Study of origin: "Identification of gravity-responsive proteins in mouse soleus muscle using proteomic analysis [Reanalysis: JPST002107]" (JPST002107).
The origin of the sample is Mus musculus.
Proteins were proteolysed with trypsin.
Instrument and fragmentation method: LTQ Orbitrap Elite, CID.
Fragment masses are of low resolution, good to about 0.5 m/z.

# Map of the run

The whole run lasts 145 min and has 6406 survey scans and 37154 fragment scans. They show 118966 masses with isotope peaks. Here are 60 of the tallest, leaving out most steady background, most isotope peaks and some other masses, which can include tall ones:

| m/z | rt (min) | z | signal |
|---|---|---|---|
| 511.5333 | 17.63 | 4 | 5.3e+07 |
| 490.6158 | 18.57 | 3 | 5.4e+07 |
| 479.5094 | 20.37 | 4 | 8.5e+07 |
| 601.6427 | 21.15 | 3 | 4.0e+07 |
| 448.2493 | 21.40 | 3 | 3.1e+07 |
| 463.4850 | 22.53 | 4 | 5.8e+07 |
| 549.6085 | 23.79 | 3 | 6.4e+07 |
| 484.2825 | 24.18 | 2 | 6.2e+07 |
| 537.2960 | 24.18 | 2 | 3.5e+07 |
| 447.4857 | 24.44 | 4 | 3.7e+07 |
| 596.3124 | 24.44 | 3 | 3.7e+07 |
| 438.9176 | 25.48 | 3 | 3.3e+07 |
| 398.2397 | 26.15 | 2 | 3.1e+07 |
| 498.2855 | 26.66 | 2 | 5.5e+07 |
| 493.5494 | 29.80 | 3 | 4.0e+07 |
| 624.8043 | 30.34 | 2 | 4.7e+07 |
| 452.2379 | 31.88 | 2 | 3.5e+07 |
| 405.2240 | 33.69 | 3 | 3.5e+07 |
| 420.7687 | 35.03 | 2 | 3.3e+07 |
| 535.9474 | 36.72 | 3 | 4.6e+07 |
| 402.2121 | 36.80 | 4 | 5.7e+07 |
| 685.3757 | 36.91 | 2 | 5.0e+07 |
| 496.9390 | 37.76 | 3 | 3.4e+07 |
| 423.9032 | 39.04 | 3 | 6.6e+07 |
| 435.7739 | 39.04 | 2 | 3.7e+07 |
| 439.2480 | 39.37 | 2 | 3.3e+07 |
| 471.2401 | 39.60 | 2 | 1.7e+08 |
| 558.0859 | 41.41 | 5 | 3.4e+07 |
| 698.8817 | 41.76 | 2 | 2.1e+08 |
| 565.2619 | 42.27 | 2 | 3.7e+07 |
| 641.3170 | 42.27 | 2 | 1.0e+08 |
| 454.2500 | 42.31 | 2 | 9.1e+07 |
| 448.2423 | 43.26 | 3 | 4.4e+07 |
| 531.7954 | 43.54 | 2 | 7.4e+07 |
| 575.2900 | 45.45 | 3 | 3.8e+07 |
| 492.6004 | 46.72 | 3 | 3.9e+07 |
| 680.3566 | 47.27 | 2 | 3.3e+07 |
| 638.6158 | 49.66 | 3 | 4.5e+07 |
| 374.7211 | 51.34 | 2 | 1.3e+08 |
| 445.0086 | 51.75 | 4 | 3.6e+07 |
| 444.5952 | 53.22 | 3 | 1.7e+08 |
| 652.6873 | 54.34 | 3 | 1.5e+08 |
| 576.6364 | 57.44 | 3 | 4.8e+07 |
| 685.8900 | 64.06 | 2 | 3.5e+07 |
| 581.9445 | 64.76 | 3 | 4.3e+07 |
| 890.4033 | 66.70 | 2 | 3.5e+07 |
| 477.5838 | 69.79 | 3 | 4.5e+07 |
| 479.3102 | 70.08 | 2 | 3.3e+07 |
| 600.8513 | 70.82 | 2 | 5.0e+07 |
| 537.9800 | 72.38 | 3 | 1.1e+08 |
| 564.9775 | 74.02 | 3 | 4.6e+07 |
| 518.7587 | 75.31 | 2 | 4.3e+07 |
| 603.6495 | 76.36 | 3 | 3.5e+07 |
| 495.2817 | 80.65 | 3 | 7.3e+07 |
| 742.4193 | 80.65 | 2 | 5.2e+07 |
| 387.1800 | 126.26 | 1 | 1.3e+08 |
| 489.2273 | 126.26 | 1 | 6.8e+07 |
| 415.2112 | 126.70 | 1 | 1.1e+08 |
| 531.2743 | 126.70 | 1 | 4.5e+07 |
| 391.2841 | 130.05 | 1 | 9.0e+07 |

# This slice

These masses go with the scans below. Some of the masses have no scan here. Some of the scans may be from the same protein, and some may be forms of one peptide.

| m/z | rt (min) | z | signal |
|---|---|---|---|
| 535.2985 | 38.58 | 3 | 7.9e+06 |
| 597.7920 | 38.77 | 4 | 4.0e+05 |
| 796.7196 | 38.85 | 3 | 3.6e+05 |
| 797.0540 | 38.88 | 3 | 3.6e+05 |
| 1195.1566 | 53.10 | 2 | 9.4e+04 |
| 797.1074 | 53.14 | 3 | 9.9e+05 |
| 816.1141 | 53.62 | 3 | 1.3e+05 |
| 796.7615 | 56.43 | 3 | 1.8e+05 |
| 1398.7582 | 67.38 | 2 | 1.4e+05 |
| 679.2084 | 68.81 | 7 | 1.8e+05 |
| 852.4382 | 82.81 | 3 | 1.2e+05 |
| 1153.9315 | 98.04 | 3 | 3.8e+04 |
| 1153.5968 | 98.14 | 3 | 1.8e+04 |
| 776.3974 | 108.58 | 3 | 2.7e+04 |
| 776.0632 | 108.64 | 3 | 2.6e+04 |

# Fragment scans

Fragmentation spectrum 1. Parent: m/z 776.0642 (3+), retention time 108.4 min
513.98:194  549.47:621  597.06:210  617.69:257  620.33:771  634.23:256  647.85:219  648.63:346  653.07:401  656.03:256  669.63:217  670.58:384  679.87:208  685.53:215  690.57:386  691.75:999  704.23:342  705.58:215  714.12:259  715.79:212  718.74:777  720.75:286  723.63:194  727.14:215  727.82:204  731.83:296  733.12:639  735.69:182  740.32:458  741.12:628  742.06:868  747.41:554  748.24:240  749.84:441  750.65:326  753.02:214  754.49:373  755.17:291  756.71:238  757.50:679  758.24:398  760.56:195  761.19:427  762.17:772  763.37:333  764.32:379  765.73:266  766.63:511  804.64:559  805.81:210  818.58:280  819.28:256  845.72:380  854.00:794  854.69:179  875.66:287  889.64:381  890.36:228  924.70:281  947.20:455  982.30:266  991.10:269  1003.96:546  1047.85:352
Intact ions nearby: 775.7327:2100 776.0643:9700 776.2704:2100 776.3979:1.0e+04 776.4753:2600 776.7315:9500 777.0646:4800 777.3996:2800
Top candidate: VFQDKDAMLNAAFALAADISSK (very high)
Protein: Delta(3,5)-Delta(2,4)-dienoyl-CoA isomerase, mitochondrial (Ech1, O35459)
Explained peaks: 549.47 y5, 620.33 y6, 691.75 y7, 875.66 y9, 617.69 b11(2+), 653.07 b12(2+), 818.58 b15(2+), 854.00 b16(2+), 889.64 b17(2+), 947.20 b18(2+), 1003.96 b19(2+), 762.17 y15(2+) or b14(2+), 804.64 y8 or b7

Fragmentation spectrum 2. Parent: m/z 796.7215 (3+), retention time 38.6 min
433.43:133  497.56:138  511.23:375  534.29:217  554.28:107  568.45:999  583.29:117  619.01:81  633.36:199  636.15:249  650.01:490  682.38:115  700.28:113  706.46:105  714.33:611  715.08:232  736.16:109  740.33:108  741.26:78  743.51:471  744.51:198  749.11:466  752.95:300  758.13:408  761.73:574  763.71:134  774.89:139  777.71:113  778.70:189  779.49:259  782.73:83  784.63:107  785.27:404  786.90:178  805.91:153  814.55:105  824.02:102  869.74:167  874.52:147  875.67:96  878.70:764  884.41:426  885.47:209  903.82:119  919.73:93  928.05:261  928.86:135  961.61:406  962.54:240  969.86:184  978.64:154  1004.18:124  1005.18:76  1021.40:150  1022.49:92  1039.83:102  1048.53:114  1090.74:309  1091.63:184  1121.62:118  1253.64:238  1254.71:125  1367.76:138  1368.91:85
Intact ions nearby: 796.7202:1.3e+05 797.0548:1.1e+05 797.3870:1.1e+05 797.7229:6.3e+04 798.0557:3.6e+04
Top candidate: RAPEEVSDHNYESIQVTSAQK (very high)
Protein: Delta(3,5)-Delta(2,4)-dienoyl-CoA isomerase, mitochondrial (Ech1, O35459)
Explained peaks: 534.29 y5, 633.36 y6, 874.52 y8, 961.61 y9, 1090.74 y10, 1253.64 y11, 1367.76 y12, 752.95 y13(2+), 583.29 b5, 682.38 b6, 884.41 b8, 1021.40 b9, 511.23 b9(2+), 568.45 b10(2+), 650.01 b11(2+), 714.33 b12(2+), 758.13 b13(2+), 814.55 b14(2+), 878.70 b15(2+), 928.05 b16(2+), 978.64 b17(2+), 1121.62 b20(2+), 1048.53 b19-H2O(2+), 875.67 y8 isotope, 885.47 b8 isotope, 962.54 y9 isotope, 1022.49 b9 isotope, 1091.63 y10 isotope, 1254.71 y11 isotope, 1368.91 y12 isotope

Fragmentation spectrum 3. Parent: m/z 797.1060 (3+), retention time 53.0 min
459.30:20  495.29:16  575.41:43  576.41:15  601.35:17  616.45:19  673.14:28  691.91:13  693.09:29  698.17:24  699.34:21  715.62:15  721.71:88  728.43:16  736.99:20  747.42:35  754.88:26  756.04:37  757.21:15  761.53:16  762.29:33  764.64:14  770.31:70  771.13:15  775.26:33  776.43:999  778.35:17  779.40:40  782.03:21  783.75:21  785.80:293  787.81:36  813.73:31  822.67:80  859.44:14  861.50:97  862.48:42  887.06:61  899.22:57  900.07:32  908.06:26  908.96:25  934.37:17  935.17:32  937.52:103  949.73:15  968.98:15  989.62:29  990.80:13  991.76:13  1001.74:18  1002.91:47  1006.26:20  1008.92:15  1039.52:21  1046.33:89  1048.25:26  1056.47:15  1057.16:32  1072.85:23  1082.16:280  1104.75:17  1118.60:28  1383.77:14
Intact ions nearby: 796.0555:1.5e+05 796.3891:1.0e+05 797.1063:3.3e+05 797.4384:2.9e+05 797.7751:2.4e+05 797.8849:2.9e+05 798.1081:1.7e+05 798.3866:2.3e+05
Top candidate: QVASMTKPTTIIEKNGDTITIK (very high)
Protein: Fatty acid-binding protein, heart (Fabp3, P11404)
Explained peaks: 575.41 y5, 747.42 y7, 861.50 y8, 989.62 y9, 1118.60 y10, 673.14 y12(2+), 822.67 y15(2+), 937.52 y17(2+), 1002.91 y18(2+), 1046.33 y19(2+), 721.71 y20(3+), 908.06 b17(2+), 756.04 b14-H2O(2+), 576.41 y5 isotope, 862.48 y8 isotope, 990.80 y9 isotope

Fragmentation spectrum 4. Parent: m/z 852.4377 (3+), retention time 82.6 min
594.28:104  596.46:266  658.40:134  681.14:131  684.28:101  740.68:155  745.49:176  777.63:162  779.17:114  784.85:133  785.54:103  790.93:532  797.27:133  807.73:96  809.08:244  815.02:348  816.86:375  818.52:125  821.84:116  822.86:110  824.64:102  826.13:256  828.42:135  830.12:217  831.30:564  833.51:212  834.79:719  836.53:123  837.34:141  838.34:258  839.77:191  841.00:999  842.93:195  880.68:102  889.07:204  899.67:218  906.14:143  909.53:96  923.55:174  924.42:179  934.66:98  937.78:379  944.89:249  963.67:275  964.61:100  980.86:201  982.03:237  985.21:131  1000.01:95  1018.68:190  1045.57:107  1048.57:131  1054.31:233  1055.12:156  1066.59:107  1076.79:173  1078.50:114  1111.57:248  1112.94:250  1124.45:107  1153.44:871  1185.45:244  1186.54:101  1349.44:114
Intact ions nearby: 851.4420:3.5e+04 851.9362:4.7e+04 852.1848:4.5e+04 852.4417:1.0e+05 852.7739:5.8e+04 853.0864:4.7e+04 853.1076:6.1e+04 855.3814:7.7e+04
Top candidate: LHGSGDLEAWEKGVLFASGQNLAR (high)
Protein: Cytosol aminopeptidase (Lap3, Q9CPY7)
Explained peaks: 658.40 y6, 816.86 y8, 963.67 y9, 1076.79 y10, 681.14 y13(2+), 1153.44 y22(2+), 815.02 y23(3+), 880.68 b9, 1066.59 b10, 740.68 b14(2+), 797.27 b15(2+), 906.14 b17(2+), 1048.57 b10-H2O, 745.49 y7 or y14(2+), 964.61 y9 isotope

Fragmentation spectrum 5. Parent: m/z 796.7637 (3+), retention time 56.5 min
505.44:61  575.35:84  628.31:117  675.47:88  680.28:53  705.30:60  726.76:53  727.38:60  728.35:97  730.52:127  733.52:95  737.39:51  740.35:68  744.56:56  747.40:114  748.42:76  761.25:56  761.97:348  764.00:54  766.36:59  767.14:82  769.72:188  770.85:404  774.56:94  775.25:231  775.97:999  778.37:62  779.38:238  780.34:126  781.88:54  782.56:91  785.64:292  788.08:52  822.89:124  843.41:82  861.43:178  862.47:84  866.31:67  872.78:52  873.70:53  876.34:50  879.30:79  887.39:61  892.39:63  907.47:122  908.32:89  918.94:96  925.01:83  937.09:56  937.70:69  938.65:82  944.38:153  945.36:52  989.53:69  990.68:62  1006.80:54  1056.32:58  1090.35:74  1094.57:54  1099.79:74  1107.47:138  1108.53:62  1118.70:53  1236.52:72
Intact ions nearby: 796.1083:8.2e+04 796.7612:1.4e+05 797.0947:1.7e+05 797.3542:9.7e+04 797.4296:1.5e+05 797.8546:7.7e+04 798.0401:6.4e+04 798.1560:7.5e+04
Relative to scan 3, the neutral mass is about 1.03 Da lighter. Recurring here: that scan's y5, y7, y8, y9, y10, y15(2+) and y17(2+).
Top candidate: [-17.0265]-QVASM[+15.9949]TKPTTIIEKNGDTITIK (high)
Protein: Fatty acid-binding protein, heart (Fabp3, P11404)
Explained peaks: 575.35 y5, 747.40 y7, 861.43 y8, 989.53 y9, 1118.70 y10, 822.89 y15(2+), 937.09 y17(2+), 907.47 b17(2+), 843.41 y8-H2O, 727.38 b7-H2O, 728.35 b7-NH3, 862.47 y8 isotope

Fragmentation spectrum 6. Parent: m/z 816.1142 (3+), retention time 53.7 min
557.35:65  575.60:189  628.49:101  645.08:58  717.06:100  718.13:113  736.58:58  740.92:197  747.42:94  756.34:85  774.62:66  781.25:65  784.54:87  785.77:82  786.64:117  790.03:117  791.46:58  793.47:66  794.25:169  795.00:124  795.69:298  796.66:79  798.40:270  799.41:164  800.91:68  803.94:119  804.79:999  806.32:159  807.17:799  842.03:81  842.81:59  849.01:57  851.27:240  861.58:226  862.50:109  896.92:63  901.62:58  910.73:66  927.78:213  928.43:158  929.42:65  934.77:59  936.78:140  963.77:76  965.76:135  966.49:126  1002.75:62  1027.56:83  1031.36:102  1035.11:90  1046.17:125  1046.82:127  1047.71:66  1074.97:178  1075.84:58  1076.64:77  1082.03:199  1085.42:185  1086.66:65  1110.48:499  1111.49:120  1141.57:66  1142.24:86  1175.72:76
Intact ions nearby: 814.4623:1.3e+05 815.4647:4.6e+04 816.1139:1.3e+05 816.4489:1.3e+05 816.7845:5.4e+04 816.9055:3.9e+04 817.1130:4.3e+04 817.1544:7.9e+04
Relative to scan 3, this peptide measures about 57.02 Da heavier. Shared peaks include that scan's y5, y7 and y8. Shifted by that mass, divided by the ion's charge: that scan's b17(2+) to 936.78, y9 to 1046.82, y10 to 1175.72, y15(2+) to 851.27, y17(2+) to 965.76.
Top candidate: QVASMTKPTTIIEK[+57.0215]NGDTITIK (moderate); or QVASMTKPTTIIE[+57.0215]KNGDTITIK (very low)
The site of the modification is ambiguous.
Protein: Fatty acid-binding protein, heart (Fabp3, P11404), if the peptide is right
Explained peaks (best match): 575.60 y5, 747.42 y7, 861.58 y8, 1046.82 y9, 1175.72 y10, 645.08 y11(2+), 851.27 y15(2+), 965.76 y17(2+), 1031.36 y18(2+), 1074.97 y19(2+), 1110.48 y20(2+), 936.78 b17(2+), 1027.56 b10-H2O, 862.50 y8 isotope, 1047.71 y9 isotope

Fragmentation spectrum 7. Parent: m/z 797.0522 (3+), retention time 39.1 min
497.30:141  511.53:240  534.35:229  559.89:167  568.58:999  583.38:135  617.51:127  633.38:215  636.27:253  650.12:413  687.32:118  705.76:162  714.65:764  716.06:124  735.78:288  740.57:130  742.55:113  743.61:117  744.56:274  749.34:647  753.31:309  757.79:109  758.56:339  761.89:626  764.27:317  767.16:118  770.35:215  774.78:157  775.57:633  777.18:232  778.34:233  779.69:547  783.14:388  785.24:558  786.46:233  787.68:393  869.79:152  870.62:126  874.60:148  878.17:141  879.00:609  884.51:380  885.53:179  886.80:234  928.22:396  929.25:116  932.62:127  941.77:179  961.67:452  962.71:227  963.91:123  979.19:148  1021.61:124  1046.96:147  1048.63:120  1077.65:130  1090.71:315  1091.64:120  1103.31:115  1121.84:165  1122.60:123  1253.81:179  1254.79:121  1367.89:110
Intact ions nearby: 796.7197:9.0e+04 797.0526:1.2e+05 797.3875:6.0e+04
Compared with scan 2, the neutral mass is about 0.99 Da heavier. Shared peaks include scan 2's b15(2+), y5, y6, y8, y9, y10, y11 and y13(2+).
Top candidate: RAPEEVSDHN[+0.9840]YESIQVTSAQK (low); or RAPEEVSDHNYESIQVTSAQK via the M+1 peak (very low)
Deamidation and a 13C precursor both add about 1 Da.
Protein: Delta(3,5)-Delta(2,4)-dienoyl-CoA isomerase, mitochondrial (Ech1, O35459)
Explained peaks (best match): 534.35 y5, 633.38 y6, 874.60 y8, 961.67 y9, 1090.71 y10, 1253.81 y11, 753.31 y13(2+), 583.38 b5, 884.51 b8, 1021.61 b9, 511.53 b9(2+), 758.56 b13(2+), 879.00 b15(2+), 979.19 b17(2+), 559.89 b10-H2O(2+), 744.56 y7-NH3 or y13-H2O(2+), 885.53 b8 isotope, 962.71 y9 isotope, 1091.64 y10 isotope, 1254.79 y11 isotope

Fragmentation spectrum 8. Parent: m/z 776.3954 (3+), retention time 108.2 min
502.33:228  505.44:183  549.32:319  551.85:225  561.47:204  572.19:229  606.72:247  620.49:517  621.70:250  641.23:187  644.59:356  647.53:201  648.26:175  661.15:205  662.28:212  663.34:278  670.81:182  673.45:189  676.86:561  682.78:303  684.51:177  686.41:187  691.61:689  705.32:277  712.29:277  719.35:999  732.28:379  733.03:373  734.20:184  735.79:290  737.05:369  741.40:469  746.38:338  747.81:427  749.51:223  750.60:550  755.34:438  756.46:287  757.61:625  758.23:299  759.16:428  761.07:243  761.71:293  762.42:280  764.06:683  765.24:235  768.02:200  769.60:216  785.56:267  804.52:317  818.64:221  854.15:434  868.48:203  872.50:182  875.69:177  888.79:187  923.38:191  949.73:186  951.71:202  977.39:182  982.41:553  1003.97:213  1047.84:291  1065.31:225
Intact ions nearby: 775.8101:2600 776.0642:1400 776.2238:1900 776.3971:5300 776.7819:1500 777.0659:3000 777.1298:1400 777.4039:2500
Top candidate: VFQ[+0.9840]DKDAMLNAAFALAADISSK (very low); or VFQDKDAMLN[+0.9840]AAFALAADISSK (very low); or VFQDKDAMLNAAFALAADISSK via the M+1 peak (very low)
Protein: Delta(3,5)-Delta(2,4)-dienoyl-CoA isomerase, mitochondrial (Ech1, O35459), if the peptide is right
Explained peaks (best match): 549.32 y5, 620.49 y6, 691.61 y7, 804.52 y8, 875.69 y9, 1047.84 b20(2+), 673.45 y7-H2O

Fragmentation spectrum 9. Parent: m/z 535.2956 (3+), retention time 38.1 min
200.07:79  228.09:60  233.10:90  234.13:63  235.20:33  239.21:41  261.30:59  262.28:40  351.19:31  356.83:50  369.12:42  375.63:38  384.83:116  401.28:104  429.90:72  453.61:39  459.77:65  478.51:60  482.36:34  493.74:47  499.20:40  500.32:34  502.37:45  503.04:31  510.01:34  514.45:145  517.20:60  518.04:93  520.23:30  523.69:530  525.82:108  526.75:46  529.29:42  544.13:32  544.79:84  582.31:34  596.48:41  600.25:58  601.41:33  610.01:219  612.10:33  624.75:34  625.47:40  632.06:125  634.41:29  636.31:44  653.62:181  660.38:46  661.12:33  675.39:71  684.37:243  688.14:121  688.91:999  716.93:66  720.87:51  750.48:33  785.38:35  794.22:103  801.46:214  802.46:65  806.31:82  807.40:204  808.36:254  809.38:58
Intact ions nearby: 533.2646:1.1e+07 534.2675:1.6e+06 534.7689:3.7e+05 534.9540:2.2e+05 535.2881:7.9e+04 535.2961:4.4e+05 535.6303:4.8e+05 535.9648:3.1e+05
Against scan 3, this peptide measures about 785.43 Da lighter. Moved by the same mass, divided by the ion's charge: scan 3's y17(2+) to 544.79 (y9(2+) here), y18(2+) to 610.01 (y10(2+) here), y19(2+) to 653.62 (y11(2+) here).
Top candidate: QVASMTK[+57.0215]PTTIIEK (moderate)
Protein: Fatty acid-binding protein, heart (Fabp3, P11404), if the peptide is right
Explained peaks: 502.37 y4, 801.46 y7, 401.28 y7(2+), 544.79 y9(2+), 610.01 y10(2+), 653.62 y11(2+), 688.91 y12(2+), 228.09 b2, 517.20 b5, 802.46 y7 isotope

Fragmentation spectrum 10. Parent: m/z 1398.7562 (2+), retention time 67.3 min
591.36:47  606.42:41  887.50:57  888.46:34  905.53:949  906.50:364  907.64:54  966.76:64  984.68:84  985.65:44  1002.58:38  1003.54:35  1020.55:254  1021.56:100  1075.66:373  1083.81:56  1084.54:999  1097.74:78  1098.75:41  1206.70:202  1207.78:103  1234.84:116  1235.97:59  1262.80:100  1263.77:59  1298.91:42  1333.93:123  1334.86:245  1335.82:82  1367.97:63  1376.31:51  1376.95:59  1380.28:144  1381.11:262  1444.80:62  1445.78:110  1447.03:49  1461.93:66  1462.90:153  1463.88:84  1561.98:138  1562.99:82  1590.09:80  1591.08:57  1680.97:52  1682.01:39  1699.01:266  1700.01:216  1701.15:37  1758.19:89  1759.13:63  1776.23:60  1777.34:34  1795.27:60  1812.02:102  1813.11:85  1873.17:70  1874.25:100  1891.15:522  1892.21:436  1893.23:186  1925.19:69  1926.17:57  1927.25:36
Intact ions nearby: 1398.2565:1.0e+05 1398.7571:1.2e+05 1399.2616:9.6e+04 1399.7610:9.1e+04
Top candidate: SLVTLDGGKLIHVQKWN[+0.9840]GQETTLTR via the M+1 peak (moderate)
Protein: Fatty acid-binding protein, heart (Fabp3, P11404), if the peptide is right
Explained peaks: 591.36 y5, 905.53 y8, 1020.55 y9, 1206.70 y10, 1334.86 y11, 1462.90 y12, 1561.98 y13, 1699.01 y14, 1812.02 y15, 1925.19 y16, 1084.54 y19(2+), 984.68 b10, 1097.74 b11, 1234.84 b12, 1333.93 b13, 1461.93 b14, 1590.09 b15, 1776.23 b16, 1891.15 b17, 887.50 y8-H2O, 1002.58 y9-H2O, 1444.80 y12-H2O, 1445.78 y12-NH3, 1680.97 y14-H2O, 966.76 b10-H2O, 1758.19 b16-H2O, 1873.17 b17-H2O, 1874.25 b17-NH3, 906.50 y8 isotope, 985.65 b10 isotope, 1021.56 y9 isotope, 1098.75 b11 isotope, 1207.78 y10 isotope, 1235.97 b12 isotope, 1335.82 y11 isotope, 1463.88 y12 isotope, 1562.99 y13 isotope, 1591.08 b15 isotope, 1700.01 y14 isotope, 1777.34 b16 isotope, 1813.11 y15 isotope, 1892.21 b17 isotope, 1926.17 y16 isotope

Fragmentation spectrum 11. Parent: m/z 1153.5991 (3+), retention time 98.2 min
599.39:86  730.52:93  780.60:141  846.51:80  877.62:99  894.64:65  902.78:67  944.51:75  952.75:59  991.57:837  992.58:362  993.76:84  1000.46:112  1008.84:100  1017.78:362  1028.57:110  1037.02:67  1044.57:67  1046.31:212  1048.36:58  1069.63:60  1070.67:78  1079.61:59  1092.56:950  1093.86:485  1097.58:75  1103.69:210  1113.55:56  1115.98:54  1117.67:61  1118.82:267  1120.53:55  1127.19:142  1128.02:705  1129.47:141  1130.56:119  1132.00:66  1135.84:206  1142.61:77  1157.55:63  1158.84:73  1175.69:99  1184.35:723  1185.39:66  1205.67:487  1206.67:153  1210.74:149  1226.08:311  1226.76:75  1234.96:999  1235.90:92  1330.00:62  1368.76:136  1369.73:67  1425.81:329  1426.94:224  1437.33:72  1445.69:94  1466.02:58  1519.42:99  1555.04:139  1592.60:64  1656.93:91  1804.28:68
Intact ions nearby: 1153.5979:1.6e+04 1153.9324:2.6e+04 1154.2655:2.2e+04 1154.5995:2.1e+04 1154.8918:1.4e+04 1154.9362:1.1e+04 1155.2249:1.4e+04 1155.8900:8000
Top candidate: INSQRPFNAEPPPELLTEGYITPNPIFFTR (high)
Protein: Sulfite oxidase, mitochondrial (Suox, Q8R086)
Explained peaks: 894.64 y7, 991.57 y8, 1092.56 y9, 1205.67 y10, 1368.76 y11, 1425.81 y12, 1115.98 y29(3+), 599.39 b5, 1028.57 b9, 1157.55 b10, 902.78 b16(2+), 1017.78 b18(2+), 1128.02 b20(2+), 1184.35 b21(2+), 1234.96 b22(2+), 1445.69 b26(2+), 1592.60 b28(2+), 1142.61 y20-H2O(2+), 1037.02 b19-H2O(2+), 1118.82 b20-H2O(2+), 780.60 y6 or b14-H2O(2+), 1000.46 a9 or y26-H2O(3+), 1046.31 b19(2+) or y18-NH3(2+), 992.58 y8 isotope, 1206.67 y10 isotope, 1369.73 y11 isotope, 1426.94 y12 isotope

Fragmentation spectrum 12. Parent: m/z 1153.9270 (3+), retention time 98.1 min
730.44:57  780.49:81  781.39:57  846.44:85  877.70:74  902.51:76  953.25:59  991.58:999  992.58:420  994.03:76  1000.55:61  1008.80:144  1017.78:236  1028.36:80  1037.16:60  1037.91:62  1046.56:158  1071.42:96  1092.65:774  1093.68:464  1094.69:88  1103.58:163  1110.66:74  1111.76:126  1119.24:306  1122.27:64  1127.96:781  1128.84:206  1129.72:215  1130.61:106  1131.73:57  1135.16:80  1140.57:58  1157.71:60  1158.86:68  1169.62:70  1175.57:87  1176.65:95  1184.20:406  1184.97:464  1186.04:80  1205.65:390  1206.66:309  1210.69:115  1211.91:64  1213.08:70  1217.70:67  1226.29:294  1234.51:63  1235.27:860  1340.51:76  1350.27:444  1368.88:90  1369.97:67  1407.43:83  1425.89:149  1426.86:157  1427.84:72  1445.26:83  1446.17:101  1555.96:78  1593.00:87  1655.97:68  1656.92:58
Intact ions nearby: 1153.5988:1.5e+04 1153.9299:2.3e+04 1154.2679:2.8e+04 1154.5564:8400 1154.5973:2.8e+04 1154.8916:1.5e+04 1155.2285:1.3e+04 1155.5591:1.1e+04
Top candidate: IN[+0.9840]SQRPFNAEPPPELLTEGYITPNPIFFTR (very low); or INSQRPFN[+0.9840]AEPPPELLTEGYITPNPIFFTR (very low); or INSQ[+0.9840]RPFNAEPPPELLTEGYITPNPIFFTR (very low); or INSQRPFNAEPPPELLTEGYITPN[+0.9840]PIFFTR (very low)
The site of the modification is ambiguous.
Protein: Sulfite oxidase, mitochondrial (Suox, Q8R086), if the peptide is right
Explained peaks (best match): 780.49 y6, 991.58 y8, 1092.65 y9, 1205.65 y10, 1368.88 y11, 1425.89 y12, 1655.97 y14, 1103.58 y19(2+), 846.44 b15(2+), 1046.56 b19(2+), 1127.96 b20(2+), 1184.97 b21(2+), 1235.27 b22(2+), 1446.17 b26(2+), 1593.00 b28(2+), 1140.57 b10-H2O, 1119.24 b20-H2O(2+), 1175.57 b21-H2O(2+), 1226.29 b22-H2O(2+), 992.58 y8 isotope, 1093.68 y9 isotope, 1206.66 y10 isotope, 1369.97 y11 isotope, 1426.86 y12 isotope, 1656.92 y14 isotope

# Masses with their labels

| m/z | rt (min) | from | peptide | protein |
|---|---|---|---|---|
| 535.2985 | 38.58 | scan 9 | QVASMTK[+57.0215]PTTIIEK (uncertain) | Fabp3, if the peptide is right |
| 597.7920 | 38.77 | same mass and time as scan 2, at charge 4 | RAPEEVSDHNYESIQVTSAQK | Ech1 |
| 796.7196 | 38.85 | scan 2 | RAPEEVSDHNYESIQVTSAQK | Ech1 |
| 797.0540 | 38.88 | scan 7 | RAPEEVSDHN[+0.9840]YESIQVTSAQK (uncertain) | Ech1 |
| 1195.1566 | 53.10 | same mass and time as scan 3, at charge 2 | QVASMTKPTTIIEKNGDTITIK | Fabp3 |
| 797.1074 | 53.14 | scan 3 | QVASMTKPTTIIEKNGDTITIK | Fabp3 |
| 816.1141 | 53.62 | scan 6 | QVASMTKPTTIIEK[+57.0215]NGDTITIK (uncertain) | Fabp3, if the peptide is right |
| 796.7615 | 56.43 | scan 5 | [-17.0265]-QVASM[+15.9949]TKPTTIIEKNGDTITIK | Fabp3 |
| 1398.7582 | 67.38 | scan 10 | SLVTLDGGKLIHVQKWN[+0.9840]GQETTLTR via the M+1 peak (uncertain) | Fabp3, if the peptide is right |
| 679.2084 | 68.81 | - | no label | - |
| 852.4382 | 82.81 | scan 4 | LHGSGDLEAWEKGVLFASGQNLAR | Lap3 |
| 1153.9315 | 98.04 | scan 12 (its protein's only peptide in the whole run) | IN[+0.9840]SQRPFNAEPPPELLTEGYITPNPIFFTR (only a guess) | Suox, if the peptide is right (rests on one peptide) |
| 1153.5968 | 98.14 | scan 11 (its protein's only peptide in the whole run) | INSQRPFNAEPPPELLTEGYITPNPIFFTR | Suox (rests on one peptide) |
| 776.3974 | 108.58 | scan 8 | VFQ[+0.9840]DKDAMLNAAFALAADISSK (only a guess) | Ech1, if the peptide is right |
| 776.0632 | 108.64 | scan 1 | VFQDKDAMLNAAFALAADISSK | Ech1 |

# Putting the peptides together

- Scans 1, 2 and 7: 2 peptides of Delta(3,5)-Delta(2,4)-dienoyl-CoA isomerase, mitochondrial (Ech1, O35459). These scans cover residues 44-64 and 245-266 of its 327 residues. Scan 8 may belong here too.